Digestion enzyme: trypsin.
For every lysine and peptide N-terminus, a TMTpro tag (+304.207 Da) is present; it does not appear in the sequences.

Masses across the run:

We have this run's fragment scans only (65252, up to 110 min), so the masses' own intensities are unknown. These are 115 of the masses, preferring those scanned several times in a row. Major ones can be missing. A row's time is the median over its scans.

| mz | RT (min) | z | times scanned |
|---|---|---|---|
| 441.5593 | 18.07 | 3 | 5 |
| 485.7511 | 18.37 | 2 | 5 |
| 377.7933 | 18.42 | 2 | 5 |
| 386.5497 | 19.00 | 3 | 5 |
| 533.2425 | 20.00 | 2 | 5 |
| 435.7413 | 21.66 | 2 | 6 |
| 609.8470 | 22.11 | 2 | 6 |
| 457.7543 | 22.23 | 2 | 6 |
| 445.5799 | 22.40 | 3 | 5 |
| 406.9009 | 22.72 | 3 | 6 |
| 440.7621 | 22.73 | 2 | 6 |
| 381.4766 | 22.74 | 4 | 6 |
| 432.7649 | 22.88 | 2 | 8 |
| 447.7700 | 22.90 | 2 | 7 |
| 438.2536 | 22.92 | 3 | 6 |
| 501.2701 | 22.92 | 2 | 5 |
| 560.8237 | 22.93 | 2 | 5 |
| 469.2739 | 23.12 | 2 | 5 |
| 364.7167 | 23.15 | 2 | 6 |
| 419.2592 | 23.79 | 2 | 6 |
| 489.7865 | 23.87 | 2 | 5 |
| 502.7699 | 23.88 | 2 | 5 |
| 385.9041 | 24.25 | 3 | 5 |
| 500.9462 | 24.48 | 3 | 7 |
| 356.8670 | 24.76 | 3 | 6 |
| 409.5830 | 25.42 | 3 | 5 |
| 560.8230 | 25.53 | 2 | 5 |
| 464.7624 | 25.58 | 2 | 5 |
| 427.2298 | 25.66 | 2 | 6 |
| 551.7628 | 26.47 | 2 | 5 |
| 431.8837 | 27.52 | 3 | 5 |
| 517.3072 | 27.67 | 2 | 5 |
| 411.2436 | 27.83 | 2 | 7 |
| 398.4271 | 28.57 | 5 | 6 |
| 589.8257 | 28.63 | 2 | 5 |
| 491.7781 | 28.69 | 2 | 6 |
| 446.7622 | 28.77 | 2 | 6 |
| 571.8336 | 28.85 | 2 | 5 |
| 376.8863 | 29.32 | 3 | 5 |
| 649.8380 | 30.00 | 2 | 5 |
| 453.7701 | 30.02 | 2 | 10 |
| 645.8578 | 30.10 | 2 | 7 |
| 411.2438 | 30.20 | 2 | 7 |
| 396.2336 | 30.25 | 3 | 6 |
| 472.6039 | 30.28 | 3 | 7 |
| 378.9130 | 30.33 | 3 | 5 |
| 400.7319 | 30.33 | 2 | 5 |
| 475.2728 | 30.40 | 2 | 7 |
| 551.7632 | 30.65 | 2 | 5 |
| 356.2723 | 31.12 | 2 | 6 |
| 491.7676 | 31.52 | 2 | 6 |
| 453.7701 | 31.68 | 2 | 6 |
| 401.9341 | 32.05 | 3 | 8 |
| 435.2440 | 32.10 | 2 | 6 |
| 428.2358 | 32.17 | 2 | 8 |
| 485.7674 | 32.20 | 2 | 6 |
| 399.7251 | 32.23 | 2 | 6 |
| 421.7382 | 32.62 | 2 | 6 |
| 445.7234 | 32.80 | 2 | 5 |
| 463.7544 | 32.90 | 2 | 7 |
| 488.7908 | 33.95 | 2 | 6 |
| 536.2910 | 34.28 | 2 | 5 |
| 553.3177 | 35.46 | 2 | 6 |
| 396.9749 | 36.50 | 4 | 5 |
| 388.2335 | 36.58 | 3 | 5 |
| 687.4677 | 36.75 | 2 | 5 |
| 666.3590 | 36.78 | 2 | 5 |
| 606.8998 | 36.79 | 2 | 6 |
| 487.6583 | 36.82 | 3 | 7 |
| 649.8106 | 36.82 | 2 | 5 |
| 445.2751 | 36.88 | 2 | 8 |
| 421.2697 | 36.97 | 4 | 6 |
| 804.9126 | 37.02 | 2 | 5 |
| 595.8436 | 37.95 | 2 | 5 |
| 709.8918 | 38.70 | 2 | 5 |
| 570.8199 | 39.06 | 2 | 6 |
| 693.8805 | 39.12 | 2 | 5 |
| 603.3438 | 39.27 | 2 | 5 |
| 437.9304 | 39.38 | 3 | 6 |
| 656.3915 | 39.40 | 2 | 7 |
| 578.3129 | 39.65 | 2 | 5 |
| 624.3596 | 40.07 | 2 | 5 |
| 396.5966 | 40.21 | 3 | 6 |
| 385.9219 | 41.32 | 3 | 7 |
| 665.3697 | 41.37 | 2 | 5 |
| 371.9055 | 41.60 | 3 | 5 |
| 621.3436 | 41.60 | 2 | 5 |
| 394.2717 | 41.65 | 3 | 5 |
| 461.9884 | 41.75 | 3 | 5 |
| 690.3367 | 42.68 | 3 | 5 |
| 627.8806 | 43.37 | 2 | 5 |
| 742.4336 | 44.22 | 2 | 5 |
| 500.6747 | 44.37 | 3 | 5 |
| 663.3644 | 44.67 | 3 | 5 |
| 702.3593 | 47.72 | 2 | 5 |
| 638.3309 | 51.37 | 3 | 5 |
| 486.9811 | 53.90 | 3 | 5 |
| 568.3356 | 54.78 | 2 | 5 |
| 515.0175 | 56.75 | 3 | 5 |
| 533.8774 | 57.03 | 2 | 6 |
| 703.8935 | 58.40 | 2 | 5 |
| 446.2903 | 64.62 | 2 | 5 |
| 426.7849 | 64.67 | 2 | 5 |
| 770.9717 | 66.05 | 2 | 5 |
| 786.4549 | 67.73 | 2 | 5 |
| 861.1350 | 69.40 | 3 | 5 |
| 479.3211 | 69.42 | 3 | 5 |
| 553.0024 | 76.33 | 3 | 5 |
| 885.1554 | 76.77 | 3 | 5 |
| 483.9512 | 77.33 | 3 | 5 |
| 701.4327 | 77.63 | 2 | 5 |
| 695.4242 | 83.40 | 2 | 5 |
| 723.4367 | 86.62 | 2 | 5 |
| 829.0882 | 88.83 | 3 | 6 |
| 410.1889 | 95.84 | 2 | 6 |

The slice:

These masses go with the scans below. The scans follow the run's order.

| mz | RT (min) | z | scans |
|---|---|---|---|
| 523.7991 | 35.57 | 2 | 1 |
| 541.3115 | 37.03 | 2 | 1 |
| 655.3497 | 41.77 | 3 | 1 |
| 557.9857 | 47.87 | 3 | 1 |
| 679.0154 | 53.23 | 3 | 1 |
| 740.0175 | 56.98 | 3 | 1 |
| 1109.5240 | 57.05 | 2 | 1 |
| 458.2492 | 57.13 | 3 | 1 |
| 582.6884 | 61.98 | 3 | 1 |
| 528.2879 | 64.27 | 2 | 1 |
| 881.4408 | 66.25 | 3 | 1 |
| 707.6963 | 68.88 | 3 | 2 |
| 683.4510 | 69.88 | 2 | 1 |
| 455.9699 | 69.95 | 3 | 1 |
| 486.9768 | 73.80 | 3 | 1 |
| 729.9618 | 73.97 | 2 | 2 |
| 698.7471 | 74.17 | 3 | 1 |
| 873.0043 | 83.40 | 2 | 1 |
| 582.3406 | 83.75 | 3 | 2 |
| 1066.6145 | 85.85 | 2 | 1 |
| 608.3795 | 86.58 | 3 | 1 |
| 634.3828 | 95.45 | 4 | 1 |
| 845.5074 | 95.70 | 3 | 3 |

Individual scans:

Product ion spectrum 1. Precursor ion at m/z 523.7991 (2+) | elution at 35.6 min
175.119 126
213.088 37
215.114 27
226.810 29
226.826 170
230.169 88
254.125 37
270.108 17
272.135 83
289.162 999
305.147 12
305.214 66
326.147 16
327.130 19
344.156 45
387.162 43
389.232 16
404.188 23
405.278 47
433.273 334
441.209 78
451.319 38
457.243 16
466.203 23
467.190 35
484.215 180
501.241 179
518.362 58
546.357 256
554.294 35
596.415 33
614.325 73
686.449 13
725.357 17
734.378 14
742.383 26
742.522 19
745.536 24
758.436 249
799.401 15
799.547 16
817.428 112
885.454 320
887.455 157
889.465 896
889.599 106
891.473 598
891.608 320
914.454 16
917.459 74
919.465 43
Possible sequences: {"QLPDGGR": "85%"}
Matched peaks: {"y1": 175.119, "PD internal": 213.088, "y2-NH3": 215.114, "PDG internal": 270.108, "y3-NH3": 272.135, "y3": 289.162, "whole tag": 305.214, "PDGG internal": 327.130, "y4-NH3": 387.162, "y4": 404.188, "a1": 405.278, "b1": 433.273, "y5-NH3": 484.215, "y5": 501.241, "a2": 518.362, "b2": 546.357, "y6": 614.325, "b4": 758.436}

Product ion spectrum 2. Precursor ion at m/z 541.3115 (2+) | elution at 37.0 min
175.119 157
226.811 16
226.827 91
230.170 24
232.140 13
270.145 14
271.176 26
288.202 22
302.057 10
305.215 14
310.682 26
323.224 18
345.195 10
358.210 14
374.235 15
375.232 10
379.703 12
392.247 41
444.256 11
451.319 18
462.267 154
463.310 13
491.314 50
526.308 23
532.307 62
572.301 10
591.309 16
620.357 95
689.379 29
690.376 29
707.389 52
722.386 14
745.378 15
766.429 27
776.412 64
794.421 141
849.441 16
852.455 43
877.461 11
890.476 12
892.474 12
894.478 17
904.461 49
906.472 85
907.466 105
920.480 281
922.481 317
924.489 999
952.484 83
Possible sequences: {"SVESSIR": "99%"}
Matched peaks: {"y1": 175.119, "y2-NH3": 271.176, "y2": 288.202, "whole tag": 305.215, "y3-NH3": 358.210, "y3": 375.232, "b1": 392.247, "y4-H2O": 444.256, "y4": 462.267, "b2": 491.314, "precursor-H2O²⁺": 532.307, "y5": 591.309, "b3": 620.357, "b4-H2O": 689.379, "y6": 690.376, "b4": 707.389, "a5": 766.429, "b5-H2O": 776.412, "b5": 794.421}

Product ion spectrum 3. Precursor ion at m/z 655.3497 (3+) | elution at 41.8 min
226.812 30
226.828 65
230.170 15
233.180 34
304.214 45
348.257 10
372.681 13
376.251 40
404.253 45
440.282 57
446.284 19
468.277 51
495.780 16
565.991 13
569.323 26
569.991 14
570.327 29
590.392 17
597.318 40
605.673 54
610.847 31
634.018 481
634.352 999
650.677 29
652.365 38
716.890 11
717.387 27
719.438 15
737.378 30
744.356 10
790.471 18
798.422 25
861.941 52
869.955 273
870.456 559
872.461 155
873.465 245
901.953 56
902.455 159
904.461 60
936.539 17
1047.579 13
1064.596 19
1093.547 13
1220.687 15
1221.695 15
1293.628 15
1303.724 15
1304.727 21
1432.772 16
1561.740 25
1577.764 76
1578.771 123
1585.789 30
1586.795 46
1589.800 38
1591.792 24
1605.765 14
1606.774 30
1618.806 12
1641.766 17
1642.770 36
Possible sequences: {"YEM[Oxidation]GVQEAEKR": "90%"}
Matched peaks: {"y2²⁺": 304.214, "y4²⁺": 404.253, "a1": 440.282, "b1": 468.277, "a2": 569.323, "y2-NH3": 590.392, "b2": 597.318, "y8²⁺": 610.847, "precursor-CH4SO³⁺": 634.018, "precursor-CH4SO³⁺ M+1": 634.352, "y3-NH3": 719.438, "b4-CH4SO": 737.378, "b3": 744.356, "y4-NH3": 790.471, "y5": 936.539, "y6-NH3": 1047.579, "y6": 1064.596, "b7-CH4SO": 1093.547, "y8": 1220.687, "y8 M+1": 1221.695, "b9-CH4SO": 1293.628, "y9-CH4SO": 1303.724, "y9-CH4SO M+1": 1304.727, "y10-CH4SO": 1432.772}

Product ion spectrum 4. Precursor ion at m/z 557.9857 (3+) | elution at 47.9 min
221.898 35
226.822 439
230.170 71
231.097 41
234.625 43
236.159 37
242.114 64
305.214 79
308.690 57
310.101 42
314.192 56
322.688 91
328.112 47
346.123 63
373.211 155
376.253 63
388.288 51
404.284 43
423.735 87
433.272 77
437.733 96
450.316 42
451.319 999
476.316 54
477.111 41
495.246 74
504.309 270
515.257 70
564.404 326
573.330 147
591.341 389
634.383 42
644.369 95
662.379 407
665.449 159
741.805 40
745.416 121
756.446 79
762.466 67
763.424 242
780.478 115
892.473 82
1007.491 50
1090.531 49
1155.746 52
Possible sequences: {"AGASATEDTLK": "99%"}
Matched peaks: {"TE internal": 231.097, "whole tag": 305.214, "TED-H2O internal": 328.112, "TED internal": 346.123, "b1": 376.253, "b2": 433.272, "y1": 451.319, "a3": 476.316, "b3": 504.309, "y2": 564.404, "b4-H2O": 573.330, "b4": 591.341, "a5": 634.383, "b5-H2O": 644.369, "b5": 662.379, "y3": 665.449, "b6-H2O": 745.416, "y4-H2O": 762.466, "b6": 763.424, "y4": 780.478, "b7": 892.473, "b8": 1007.491, "b9-H2O": 1090.531}

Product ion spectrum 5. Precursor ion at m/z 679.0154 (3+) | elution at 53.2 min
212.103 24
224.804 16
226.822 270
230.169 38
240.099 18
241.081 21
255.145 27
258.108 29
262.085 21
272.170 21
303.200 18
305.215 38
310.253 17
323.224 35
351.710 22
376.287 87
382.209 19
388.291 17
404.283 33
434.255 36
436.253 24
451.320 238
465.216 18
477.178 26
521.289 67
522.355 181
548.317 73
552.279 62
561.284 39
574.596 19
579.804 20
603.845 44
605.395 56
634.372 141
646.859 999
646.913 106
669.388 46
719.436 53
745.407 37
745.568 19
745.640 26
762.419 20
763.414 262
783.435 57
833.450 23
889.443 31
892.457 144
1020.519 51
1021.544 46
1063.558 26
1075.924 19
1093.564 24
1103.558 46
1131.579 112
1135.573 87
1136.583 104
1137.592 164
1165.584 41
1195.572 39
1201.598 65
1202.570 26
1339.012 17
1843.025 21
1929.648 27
Possible sequences: {"ESLEEQTMNM[Oxidation]AK": "99%"}
Matched peaks: {"whole tag": 305.215, "b1": 434.255, "y1": 451.320, "b2": 521.289, "y2": 522.355, "y3-CH4SO": 605.395, "b3": 634.372, "y3": 669.388, "y4-CH4SO": 719.436, "b4-H2O": 745.407, "b4": 763.414, "y4": 783.435, "b5": 892.457, "b6": 1020.519, "b7-H2O": 1103.558}

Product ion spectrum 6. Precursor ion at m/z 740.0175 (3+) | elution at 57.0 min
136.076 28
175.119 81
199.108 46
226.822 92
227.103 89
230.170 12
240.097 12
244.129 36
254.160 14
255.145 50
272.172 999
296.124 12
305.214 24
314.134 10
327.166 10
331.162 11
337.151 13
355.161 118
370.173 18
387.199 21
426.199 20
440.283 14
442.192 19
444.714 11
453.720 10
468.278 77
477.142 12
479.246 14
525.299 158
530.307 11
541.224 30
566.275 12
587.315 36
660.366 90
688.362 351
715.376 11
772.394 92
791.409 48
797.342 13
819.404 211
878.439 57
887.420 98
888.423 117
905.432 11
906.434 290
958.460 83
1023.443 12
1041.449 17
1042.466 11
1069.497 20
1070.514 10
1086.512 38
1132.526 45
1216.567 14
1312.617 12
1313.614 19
Possible sequences: {"YGYMSPEQADGQSIDPR": "99%"}
Matched peaks: {"Imm-Y": 136.076, "y1": 175.119, "PE-CO internal": 199.108, "PE internal": 227.103, "y2-H2O": 254.160, "y2-NH3": 255.145, "y2": 272.172, "SPE-H2O internal": 296.124, "whole tag": 305.214, "SPE internal": 314.134, "PEQ-H2O internal": 337.151, "PEQ internal": 355.161, "y3-NH3": 370.173, "y3": 387.199, "PEQA internal": 426.199, "a1": 440.283, "SPEQ internal": 442.192, "b1": 468.278, "b2": 525.299, "PEQAD internal": 541.224, "y5": 587.315, "a3": 660.366, "b3": 688.362, "y6": 715.376, "y7": 772.394, "a4": 791.409, "b4": 819.404, "a5": 878.439, "y8": 887.420, "b5-H2O": 888.423, "b5": 906.434, "y9": 958.460, "y10-NH3": 1069.497, "y10": 1086.512, "b7": 1132.526, "y12": 1312.617, "b9-H2O": 1313.614}

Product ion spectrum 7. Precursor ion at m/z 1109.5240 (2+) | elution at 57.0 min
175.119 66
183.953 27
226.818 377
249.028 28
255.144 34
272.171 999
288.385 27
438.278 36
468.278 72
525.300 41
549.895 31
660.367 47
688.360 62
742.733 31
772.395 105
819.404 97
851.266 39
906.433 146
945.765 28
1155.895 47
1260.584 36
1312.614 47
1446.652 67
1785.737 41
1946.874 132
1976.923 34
Same neutral mass as scan 6, at another charge and at about the same time. Shared peaks include scan 6's b2, b3, b4, b5, y1, y2, y7 and y12.
Possible sequences: {"YGYMSPEQADGQSIDPR": "99%"}
Matched peaks: {"y1": 175.119, "y2-NH3": 255.144, "y2": 272.171, "b1": 468.278, "b2": 525.300, "a3": 660.367, "b3": 688.360, "y7": 772.395, "b4": 819.404, "b5": 906.433, "b8": 1260.584, "y12": 1312.614, "b10": 1446.652, "b15": 1946.874}

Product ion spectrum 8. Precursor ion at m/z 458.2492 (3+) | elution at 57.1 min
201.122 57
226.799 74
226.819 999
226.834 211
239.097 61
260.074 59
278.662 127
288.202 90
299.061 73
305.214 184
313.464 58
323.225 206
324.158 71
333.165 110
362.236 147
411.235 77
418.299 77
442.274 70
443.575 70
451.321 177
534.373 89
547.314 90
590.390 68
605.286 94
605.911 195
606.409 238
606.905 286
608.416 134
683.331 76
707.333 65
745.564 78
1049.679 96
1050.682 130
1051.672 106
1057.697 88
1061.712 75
Possible sequences: not identified

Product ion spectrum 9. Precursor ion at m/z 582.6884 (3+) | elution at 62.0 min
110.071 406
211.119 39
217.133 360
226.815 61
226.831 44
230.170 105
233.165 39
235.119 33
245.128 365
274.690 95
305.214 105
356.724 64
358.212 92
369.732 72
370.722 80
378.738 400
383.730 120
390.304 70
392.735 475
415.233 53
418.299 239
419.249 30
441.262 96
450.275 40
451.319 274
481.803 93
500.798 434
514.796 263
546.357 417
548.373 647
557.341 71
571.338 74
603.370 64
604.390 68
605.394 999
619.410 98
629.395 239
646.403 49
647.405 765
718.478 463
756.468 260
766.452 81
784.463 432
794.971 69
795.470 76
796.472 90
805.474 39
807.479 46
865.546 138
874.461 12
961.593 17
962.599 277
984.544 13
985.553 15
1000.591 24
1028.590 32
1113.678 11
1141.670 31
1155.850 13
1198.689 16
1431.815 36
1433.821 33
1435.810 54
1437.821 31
Possible sequences: {"LQTHPFLGPK": "99%"}
Matched peaks: {"Imm-H": 110.071, "PF-CO internal": 217.133, "HP internal": 235.119, "PF internal": 245.128, "y2²⁺": 274.690, "whole tag": 305.214, "PFL internal": 358.212, "b4-H2O²⁺": 383.730, "a1": 390.304, "b4²⁺": 392.735, "PFLG internal": 415.233, "b1": 418.299, "b5²⁺": 441.262, "y1": 451.319, "y6²⁺": 481.803, "b6²⁺": 514.796, "b2": 546.357, "y2": 548.373, "b7²⁺": 571.338, "y3": 605.394, "a3": 619.410, "b3-H2O": 629.395, "b3": 647.405, "y4": 718.478, "a4": 756.468, "b4-H2O": 766.452, "b4": 784.463, "y5": 865.546, "y6": 962.599, "a6": 1000.591, "b6": 1028.590, "a7": 1113.678, "b7": 1141.670, "b8": 1198.689}

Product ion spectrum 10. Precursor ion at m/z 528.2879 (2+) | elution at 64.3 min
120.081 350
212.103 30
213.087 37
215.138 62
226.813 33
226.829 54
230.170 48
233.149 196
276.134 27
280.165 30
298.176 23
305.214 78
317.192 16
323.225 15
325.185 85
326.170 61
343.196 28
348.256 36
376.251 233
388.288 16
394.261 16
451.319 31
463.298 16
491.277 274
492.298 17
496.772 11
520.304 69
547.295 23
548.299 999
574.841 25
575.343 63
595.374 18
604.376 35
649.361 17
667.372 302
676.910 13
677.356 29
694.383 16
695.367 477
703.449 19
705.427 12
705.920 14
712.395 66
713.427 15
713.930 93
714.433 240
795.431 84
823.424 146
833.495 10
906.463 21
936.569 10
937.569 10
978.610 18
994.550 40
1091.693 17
Possible sequences: {"AN[Deamidated]GFQTL": "95%"}
Matched peaks: {"Imm-F": 120.081, "y2-H2O": 215.138, "y2": 233.149, "FQ internal": 276.134, "whole tag": 305.214, "y3-H2O": 343.196, "a1": 348.256, "b1": 376.251, "b2": 491.277, "a3": 520.304, "b3": 548.299, "a4": 667.372, "b4-H2O": 677.356, "b4": 695.367, "a5": 795.431, "b5": 823.424, "b6-H2O": 906.463}

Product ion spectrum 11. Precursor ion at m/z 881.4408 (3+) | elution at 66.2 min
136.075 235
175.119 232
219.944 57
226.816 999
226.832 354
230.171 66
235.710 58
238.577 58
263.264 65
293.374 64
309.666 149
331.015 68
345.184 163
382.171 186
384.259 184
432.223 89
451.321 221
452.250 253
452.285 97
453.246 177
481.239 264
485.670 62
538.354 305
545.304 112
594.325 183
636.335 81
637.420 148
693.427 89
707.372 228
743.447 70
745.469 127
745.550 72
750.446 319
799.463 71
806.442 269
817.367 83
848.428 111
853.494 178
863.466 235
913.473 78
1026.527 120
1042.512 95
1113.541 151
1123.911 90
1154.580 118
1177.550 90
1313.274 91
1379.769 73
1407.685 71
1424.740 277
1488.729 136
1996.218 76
Possible sequences: {"M[Oxidation]PSAVGYQPTLAEEM[Oxidation]GVLQER": "99%"}
Matched peaks: {"Imm-Y": 136.075, "y1": 175.119, "y3": 432.223, "b1": 452.250, "y4": 545.304, "b3": 636.335, "b4": 707.372, "b6-CH4SO": 799.463, "b5": 806.442, "y7": 848.428, "b6": 863.466, "y8-CH4SO": 913.473, "b7": 1026.527, "y9-CH4SO": 1042.512, "b8": 1154.580, "y10": 1177.550, "y13-CH4SO": 1424.740, "y13": 1488.729}

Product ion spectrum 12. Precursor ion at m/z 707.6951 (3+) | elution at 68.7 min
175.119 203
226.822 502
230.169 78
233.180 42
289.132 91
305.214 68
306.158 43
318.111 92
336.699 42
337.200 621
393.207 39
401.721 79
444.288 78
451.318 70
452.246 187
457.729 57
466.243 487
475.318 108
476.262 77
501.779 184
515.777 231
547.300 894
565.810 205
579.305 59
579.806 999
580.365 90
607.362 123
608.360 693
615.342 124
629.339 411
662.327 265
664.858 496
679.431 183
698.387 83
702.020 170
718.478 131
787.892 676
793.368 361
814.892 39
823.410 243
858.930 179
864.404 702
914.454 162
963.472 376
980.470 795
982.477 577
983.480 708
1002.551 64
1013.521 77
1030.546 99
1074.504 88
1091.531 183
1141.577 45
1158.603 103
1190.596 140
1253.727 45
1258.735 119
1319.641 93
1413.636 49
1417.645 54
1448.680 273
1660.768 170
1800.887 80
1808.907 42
Possible sequences: {"RPDEEVQVAMDAAVMR": "99%"}
Matched peaks: {"y1": 175.119, "y2-NH3": 289.132, "whole tag": 305.214, "y2": 306.158, "AMD internal": 318.111, "b3²⁺": 337.200, "b4-NH3²⁺": 393.207, "b4²⁺": 401.721, "b5-NH3²⁺": 457.729, "b5²⁺": 466.243, "y4": 476.262, "b6²⁺": 515.777, "y5": 547.300, "b7²⁺": 579.806, "b8²⁺": 629.339, "y6": 662.327, "b9²⁺": 664.858, "precursor-NH3³⁺": 702.020, "b11²⁺": 787.892, "y7": 793.368, "b12-NH3²⁺": 814.892, "b12²⁺": 823.410, "b13²⁺": 858.930, "y8": 864.404, "b5-NH3": 914.454, "y9": 963.472, "a6": 1002.551, "b6-NH3": 1013.521, "b6": 1030.546, "y10-NH3": 1074.504, "y10": 1091.531, "b7-NH3": 1141.577, "b7": 1158.603, "y11": 1190.596, "y12": 1319.641, "y13": 1448.680, "y15": 1660.768}

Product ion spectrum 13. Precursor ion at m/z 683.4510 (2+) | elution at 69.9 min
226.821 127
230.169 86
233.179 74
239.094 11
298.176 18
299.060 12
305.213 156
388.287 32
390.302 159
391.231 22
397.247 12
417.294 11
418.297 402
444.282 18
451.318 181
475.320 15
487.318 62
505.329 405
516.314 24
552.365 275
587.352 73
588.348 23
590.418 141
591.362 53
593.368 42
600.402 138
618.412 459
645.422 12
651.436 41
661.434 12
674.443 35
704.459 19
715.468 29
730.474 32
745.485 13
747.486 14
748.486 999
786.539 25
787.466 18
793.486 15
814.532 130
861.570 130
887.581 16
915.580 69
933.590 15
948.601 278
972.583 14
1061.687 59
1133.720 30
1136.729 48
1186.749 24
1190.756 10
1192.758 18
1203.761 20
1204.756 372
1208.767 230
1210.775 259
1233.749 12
Possible sequences: {"ISLPVTK": "99%"}
Matched peaks: {"SLP internal": 298.176, "whole tag": 305.213, "a1": 390.302, "b1": 418.297, "y1": 451.318, "b2-H2O": 487.318, "b2": 505.329, "y2": 552.365, "a3": 590.418, "b3-H2O": 600.402, "b3": 618.412, "y3": 651.436, "precursor-H2O²⁺": 674.443, "b4": 715.468, "y4-H2O": 730.474, "y4": 748.486, "a5": 786.539, "b5": 814.532, "y5": 861.570, "a6": 887.581, "b6": 915.580, "y6": 948.601}

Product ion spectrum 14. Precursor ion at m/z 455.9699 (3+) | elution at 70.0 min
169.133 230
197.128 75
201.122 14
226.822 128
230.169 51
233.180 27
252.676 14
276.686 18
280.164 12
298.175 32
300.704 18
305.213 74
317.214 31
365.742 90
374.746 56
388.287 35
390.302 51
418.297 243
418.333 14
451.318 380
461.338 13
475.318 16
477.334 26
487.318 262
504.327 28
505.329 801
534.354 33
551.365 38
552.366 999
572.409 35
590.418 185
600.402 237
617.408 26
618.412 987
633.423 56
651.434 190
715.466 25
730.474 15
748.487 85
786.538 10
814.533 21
Same neutral mass as scan 13, at another charge and at about the same time. Recurring here: that scan's b2, b3, b4, b5, y1, y2, y3 and y4.
Possible sequences: {"ISLPVTK": "99%"}
Matched peaks: {"PV-CO internal": 169.133, "PV internal": 197.128, "SL internal": 201.122, "y2²⁺": 276.686, "SLP-H2O internal": 280.164, "SLP internal": 298.175, "whole tag": 305.213, "y3-H2O²⁺": 317.214, "y4-H2O²⁺": 365.742, "y4²⁺": 374.746, "a1": 390.302, "b1": 418.297, "y1": 451.318, "a2": 477.334, "b2-H2O": 487.318, "b2": 505.329, "y2-H2O": 534.354, "y2": 552.366, "a3": 590.418, "b3-H2O": 600.402, "b3": 618.412, "y3-H2O": 633.423, "y3": 651.434, "b4": 715.466, "y4-H2O": 730.474, "y4": 748.487, "a5": 786.538, "b5": 814.533}

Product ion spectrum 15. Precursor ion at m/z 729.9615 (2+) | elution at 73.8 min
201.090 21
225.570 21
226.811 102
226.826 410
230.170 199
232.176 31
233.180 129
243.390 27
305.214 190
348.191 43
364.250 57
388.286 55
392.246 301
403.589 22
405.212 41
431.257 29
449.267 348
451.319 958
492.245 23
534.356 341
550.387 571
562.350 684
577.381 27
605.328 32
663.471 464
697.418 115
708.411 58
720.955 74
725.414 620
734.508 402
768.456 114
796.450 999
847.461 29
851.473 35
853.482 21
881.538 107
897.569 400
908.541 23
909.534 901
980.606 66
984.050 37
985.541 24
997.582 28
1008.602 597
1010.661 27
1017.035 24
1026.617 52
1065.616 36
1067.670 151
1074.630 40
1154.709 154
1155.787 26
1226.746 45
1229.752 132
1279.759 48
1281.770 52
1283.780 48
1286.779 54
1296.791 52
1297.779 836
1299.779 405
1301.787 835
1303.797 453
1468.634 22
Possible sequences: {"SGIYALVK": "99%"}
Matched peaks: {"whole tag": 305.214, "IYA internal": 348.191, "a1": 364.250, "b1": 392.246, "GIYA internal": 405.212, "b2-H2O": 431.257, "b2": 449.267, "y1": 451.319, "a3": 534.356, "y2": 550.387, "b3": 562.350, "y3": 663.471, "a4": 697.418, "precursor-H2O²⁺": 720.955, "b4": 725.414, "y4": 734.508, "a5": 768.456, "b5": 796.450, "a6": 881.538, "y5": 897.569, "b6": 909.534, "a7": 980.606, "b7": 1008.602, "y6": 1010.661, "y7": 1067.670}

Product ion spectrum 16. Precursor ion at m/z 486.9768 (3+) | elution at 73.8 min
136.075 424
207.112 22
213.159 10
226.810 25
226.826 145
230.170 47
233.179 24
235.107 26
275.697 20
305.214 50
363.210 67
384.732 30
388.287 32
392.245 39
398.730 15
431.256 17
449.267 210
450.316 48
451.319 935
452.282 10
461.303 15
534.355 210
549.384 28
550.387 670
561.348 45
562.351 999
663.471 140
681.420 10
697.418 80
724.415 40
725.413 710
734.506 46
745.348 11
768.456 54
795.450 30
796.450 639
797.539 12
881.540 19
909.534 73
Same neutral mass as scan 15, in a different charge state and at about the same time. The peaks in common include scan 15's b3, b4, b5, b6, y1, y2, y3 and y4.
Possible sequences: {"SGIYALVK": "99%"}
Matched peaks: {"Imm-Y": 136.075, "YA-CO internal": 207.112, "LV internal": 213.159, "YA internal": 235.107, "y2²⁺": 275.697, "whole tag": 305.214, "b1": 392.245, "b2-H2O": 431.256, "b2": 449.267, "y1": 451.319, "a3": 534.355, "y2": 550.387, "b3": 562.351, "y3": 663.471, "a4": 697.418, "b4": 725.413, "y4": 734.506, "a5": 768.456, "b5": 796.450, "a6": 881.540, "b6": 909.534}

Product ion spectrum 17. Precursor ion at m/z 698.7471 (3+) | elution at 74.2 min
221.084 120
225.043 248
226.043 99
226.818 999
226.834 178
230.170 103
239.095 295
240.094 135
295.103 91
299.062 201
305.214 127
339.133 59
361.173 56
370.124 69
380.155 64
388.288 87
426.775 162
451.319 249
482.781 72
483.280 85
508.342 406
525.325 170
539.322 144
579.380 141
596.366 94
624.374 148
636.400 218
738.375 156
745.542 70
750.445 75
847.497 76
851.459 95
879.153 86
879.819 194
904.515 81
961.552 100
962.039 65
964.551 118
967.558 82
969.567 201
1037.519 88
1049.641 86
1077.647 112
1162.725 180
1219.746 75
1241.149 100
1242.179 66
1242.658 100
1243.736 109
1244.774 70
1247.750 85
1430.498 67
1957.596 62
Possible sequences: {"RGEIFGLLGPNGAGK": "99%"}
Matched peaks: {"whole tag": 305.214, "y1": 451.319, "b6²⁺": 482.781, "b6²⁺ M+1": 483.280, "y2": 508.342, "b7²⁺": 539.322, "y3": 579.380, "b9²⁺": 624.374, "y4": 636.400, "y5": 750.445, "y6": 847.497, "y7": 904.515, "b6": 964.551, "a7": 1049.641, "b7": 1077.647, "a9": 1219.746, "b9": 1247.750}

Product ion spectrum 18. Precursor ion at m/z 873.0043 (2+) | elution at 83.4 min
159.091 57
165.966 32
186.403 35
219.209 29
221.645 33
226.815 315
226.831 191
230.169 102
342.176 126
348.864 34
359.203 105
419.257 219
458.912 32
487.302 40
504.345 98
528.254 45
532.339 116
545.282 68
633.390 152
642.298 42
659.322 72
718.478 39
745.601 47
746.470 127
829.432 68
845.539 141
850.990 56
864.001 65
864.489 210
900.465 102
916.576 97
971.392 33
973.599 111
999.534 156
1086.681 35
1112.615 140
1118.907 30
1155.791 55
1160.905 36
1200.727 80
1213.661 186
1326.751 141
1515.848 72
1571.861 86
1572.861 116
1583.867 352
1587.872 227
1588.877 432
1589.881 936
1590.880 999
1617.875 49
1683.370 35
Possible sequences: {"NLTLVAGINWPSR": "99%"}
Matched peaks: {"Imm-W": 159.091, "y3-NH3": 342.176, "y3": 359.203, "b1": 419.257, "a2": 504.345, "y4-NH3": 528.254, "b2": 532.339, "y4": 545.282, "b3": 633.390, "y5-NH3": 642.298, "y5": 659.322, "a4": 718.478, "b4": 746.470, "y7": 829.432, "b5": 845.539, "precursor-H2O²⁺": 864.001, "precursor-NH3²⁺": 864.489, "y8": 900.465, "b6": 916.576, "b7": 973.599, "y9": 999.534, "b8": 1086.681, "y10": 1112.615, "b9": 1200.727, "y11": 1213.661, "y12": 1326.751}

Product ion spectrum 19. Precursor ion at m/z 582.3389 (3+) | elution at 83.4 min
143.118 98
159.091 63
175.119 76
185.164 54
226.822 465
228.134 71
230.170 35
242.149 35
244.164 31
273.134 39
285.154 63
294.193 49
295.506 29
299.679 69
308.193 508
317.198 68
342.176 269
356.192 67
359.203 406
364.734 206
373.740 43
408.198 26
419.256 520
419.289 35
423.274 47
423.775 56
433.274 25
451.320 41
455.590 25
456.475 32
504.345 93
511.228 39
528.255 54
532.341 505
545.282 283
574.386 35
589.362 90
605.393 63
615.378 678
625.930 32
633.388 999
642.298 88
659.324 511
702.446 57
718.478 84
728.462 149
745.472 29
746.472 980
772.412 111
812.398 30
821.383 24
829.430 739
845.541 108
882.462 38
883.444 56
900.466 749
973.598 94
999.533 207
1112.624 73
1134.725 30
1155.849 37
The same neutral mass as scan 18, in a different charge state and at about the same time. Recurring here: scan 18's b7, y3, y4, y5, y7, y8, y9 and y10.
Possible sequences: {"NLTLVAGINWPSR": "99%"}
Matched peaks: {"Imm-W": 159.091, "y1": 175.119, "IN internal": 228.134, "AGI internal": 242.149, "GIN internal": 285.154, "y3-NH3": 342.176, "AGIN internal": 356.192, "y3": 359.203, "b1": 419.256, "a2": 504.345, "y4-NH3": 528.255, "b2": 532.341, "y4": 545.282, "a3": 605.393, "b3-H2O": 615.378, "b3": 633.388, "y5-NH3": 642.298, "y5": 659.324, "a4": 718.478, "b4-H2O": 728.462, "b4": 746.472, "y6": 772.412, "y7-NH3": 812.398, "y7": 829.430, "b5": 845.541, "y8-H2O": 882.462, "y8-NH3": 883.444, "y8": 900.466, "b7": 973.598, "y9": 999.533, "y10": 1112.624}

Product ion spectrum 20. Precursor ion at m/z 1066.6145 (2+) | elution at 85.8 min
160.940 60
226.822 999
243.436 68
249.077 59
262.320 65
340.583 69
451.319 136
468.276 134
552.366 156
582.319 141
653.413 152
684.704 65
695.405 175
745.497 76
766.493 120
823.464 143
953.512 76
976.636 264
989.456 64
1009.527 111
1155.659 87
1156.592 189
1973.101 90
Possible sequences: {"YNLQEGFPLLTTK": "99%"}
Matched peaks: {"y1": 451.319, "b1": 468.276, "y2": 552.366, "b2": 582.319, "y3": 653.413, "b3": 695.405, "y4": 766.493, "b4": 823.464, "y6": 976.636, "b6": 1009.527, "b7": 1156.592}

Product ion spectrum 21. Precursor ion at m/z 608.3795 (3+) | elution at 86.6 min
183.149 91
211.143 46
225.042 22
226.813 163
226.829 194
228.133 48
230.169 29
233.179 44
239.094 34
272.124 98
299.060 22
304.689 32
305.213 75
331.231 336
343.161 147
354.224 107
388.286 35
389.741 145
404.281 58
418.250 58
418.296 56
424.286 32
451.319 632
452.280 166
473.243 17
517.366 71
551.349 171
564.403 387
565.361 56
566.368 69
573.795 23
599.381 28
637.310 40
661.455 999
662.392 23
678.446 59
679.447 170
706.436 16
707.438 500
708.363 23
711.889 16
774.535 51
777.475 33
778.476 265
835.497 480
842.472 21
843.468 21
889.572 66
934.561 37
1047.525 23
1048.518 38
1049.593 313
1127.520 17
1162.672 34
Possible sequences: {"FVGVAGVDLPLK": "99%"}
Matched peaks: {"LP-CO internal": 183.149, "LP internal": 211.143, "GVA internal": 228.133, "GVD internal": 272.124, "whole tag": 305.213, "y3²⁺": 331.231, "AGVD internal": 343.161, "a1": 424.286, "y1": 451.319, "b1": 452.280, "b2": 551.349, "y2": 564.403, "y9-H2O²⁺": 599.381, "y3": 661.455, "a4": 679.447, "b4": 707.438, "y4": 774.535, "b5": 778.476, "b6": 835.497, "y5": 889.572, "b7": 934.561, "b8": 1049.593, "b9": 1162.672}

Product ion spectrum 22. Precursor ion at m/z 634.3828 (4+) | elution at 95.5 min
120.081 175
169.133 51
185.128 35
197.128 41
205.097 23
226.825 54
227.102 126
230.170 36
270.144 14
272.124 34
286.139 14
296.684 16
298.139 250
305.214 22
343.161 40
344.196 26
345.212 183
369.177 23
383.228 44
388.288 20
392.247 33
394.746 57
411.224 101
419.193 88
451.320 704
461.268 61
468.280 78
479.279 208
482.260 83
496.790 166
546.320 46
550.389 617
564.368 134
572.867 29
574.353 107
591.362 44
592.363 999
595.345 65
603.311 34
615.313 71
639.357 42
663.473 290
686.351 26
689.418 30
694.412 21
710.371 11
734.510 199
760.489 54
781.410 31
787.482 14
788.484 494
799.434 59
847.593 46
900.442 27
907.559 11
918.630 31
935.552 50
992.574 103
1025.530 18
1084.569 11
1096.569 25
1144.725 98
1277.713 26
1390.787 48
Possible sequences: {"SSIPVFGVDALPEALALVK": "99%"}
Matched peaks: {"Imm-F": 120.081, "PV-CO internal": 169.133, "AL internal": 185.128, "PV internal": 197.128, "FG internal": 205.097, "PE internal": 227.102, "GVD internal": 272.124, "VDA internal": 286.139, "PEA internal": 298.139, "whole tag": 305.214, "GVDA internal": 343.161, "PVF internal": 344.196, "b1": 392.247, "ALPE internal": 411.224, "FGVD internal": 419.193, "y1": 451.320, "b2-H2O": 461.268, "b2": 479.279, "PEALA internal": 482.260, "y2": 550.389, "a3": 564.368, "y8²⁺": 572.867, "b3-H2O": 574.353, "b3": 592.363, "PEALAL internal": 595.345, "PVFGVD internal": 615.313, "y3": 663.473, "b4": 689.418, "y4": 734.510, "a5": 760.489, "b5": 788.484, "y5": 847.593, "a6": 907.559, "y6": 918.630, "b6": 935.552, "b7": 992.574, "y8": 1144.725, "b10": 1277.713, "b11": 1390.787}

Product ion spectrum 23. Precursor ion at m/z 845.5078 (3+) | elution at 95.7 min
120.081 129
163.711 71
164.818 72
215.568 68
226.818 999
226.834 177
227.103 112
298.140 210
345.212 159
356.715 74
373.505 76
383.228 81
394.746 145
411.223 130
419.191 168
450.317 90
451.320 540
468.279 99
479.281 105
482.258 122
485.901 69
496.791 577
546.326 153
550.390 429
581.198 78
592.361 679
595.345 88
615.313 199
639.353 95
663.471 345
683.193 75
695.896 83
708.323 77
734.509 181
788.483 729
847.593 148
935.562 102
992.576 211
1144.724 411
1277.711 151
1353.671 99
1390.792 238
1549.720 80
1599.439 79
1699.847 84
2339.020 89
Same neutral mass as scan 22, in a different charge state and at about the same time. The peaks in common include scan 22's b10, b11, y1, y2, y3, y4, y5 and y8.
Possible sequences: {"SSIPVFGVDALPEALALVK": "90%", "TSVPVFGVDALPEALALVK": "5%"}
The evidence is split between these peptides.
Matched peaks (top candidate): {"Imm-F": 120.081, "PE internal": 227.103, "PEA internal": 298.140, "ALPE internal": 411.223, "FGVD internal": 419.191, "y1": 451.320, "b2": 479.281, "PEALA internal": 482.258, "y2": 550.390, "b3": 592.361, "PEALAL internal": 595.345, "PVFGVD internal": 615.313, "y3": 663.471, "y4": 734.509, "b5": 788.483, "y5": 847.593, "b6": 935.562, "b7": 992.576, "y8": 1144.724, "b10": 1277.711, "b11": 1390.792}

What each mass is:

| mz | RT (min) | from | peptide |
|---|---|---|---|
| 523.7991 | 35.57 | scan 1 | QLPDGGR |
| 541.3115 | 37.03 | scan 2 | SVESSIR |
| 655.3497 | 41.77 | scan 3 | YEM[Oxidation]GVQEAEKR |
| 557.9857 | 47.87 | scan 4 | AGASATEDTLK |
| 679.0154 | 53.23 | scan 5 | ESLEEQTMNM[Oxidation]AK |
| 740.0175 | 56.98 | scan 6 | YGYMSPEQADGQSIDPR |
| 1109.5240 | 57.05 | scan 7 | YGYMSPEQADGQSIDPR |
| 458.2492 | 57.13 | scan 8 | no label |
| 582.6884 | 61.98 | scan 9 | LQTHPFLGPK |
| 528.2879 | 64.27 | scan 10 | AN[Deamidated]GFQTL |
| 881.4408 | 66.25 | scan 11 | M[Oxidation]PSAVGYQPTLAEEM[Oxidation]GVLQER |
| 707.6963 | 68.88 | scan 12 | RPDEEVQVAMDAAVMR |
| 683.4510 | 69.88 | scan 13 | ISLPVTK |
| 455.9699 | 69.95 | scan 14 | ISLPVTK |
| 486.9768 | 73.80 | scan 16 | SGIYALVK |
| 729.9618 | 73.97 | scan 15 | SGIYALVK |
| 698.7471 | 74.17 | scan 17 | RGEIFGLLGPNGAGK |
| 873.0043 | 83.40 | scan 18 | NLTLVAGINWPSR |
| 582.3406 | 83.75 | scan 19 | NLTLVAGINWPSR |
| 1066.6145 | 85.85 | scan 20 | YNLQEGFPLLTTK |
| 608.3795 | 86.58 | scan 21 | FVGVAGVDLPLK |
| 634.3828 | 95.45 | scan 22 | SSIPVFGVDALPEALALVK |
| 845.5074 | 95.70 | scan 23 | SSIPVFGVDALPEALALVK |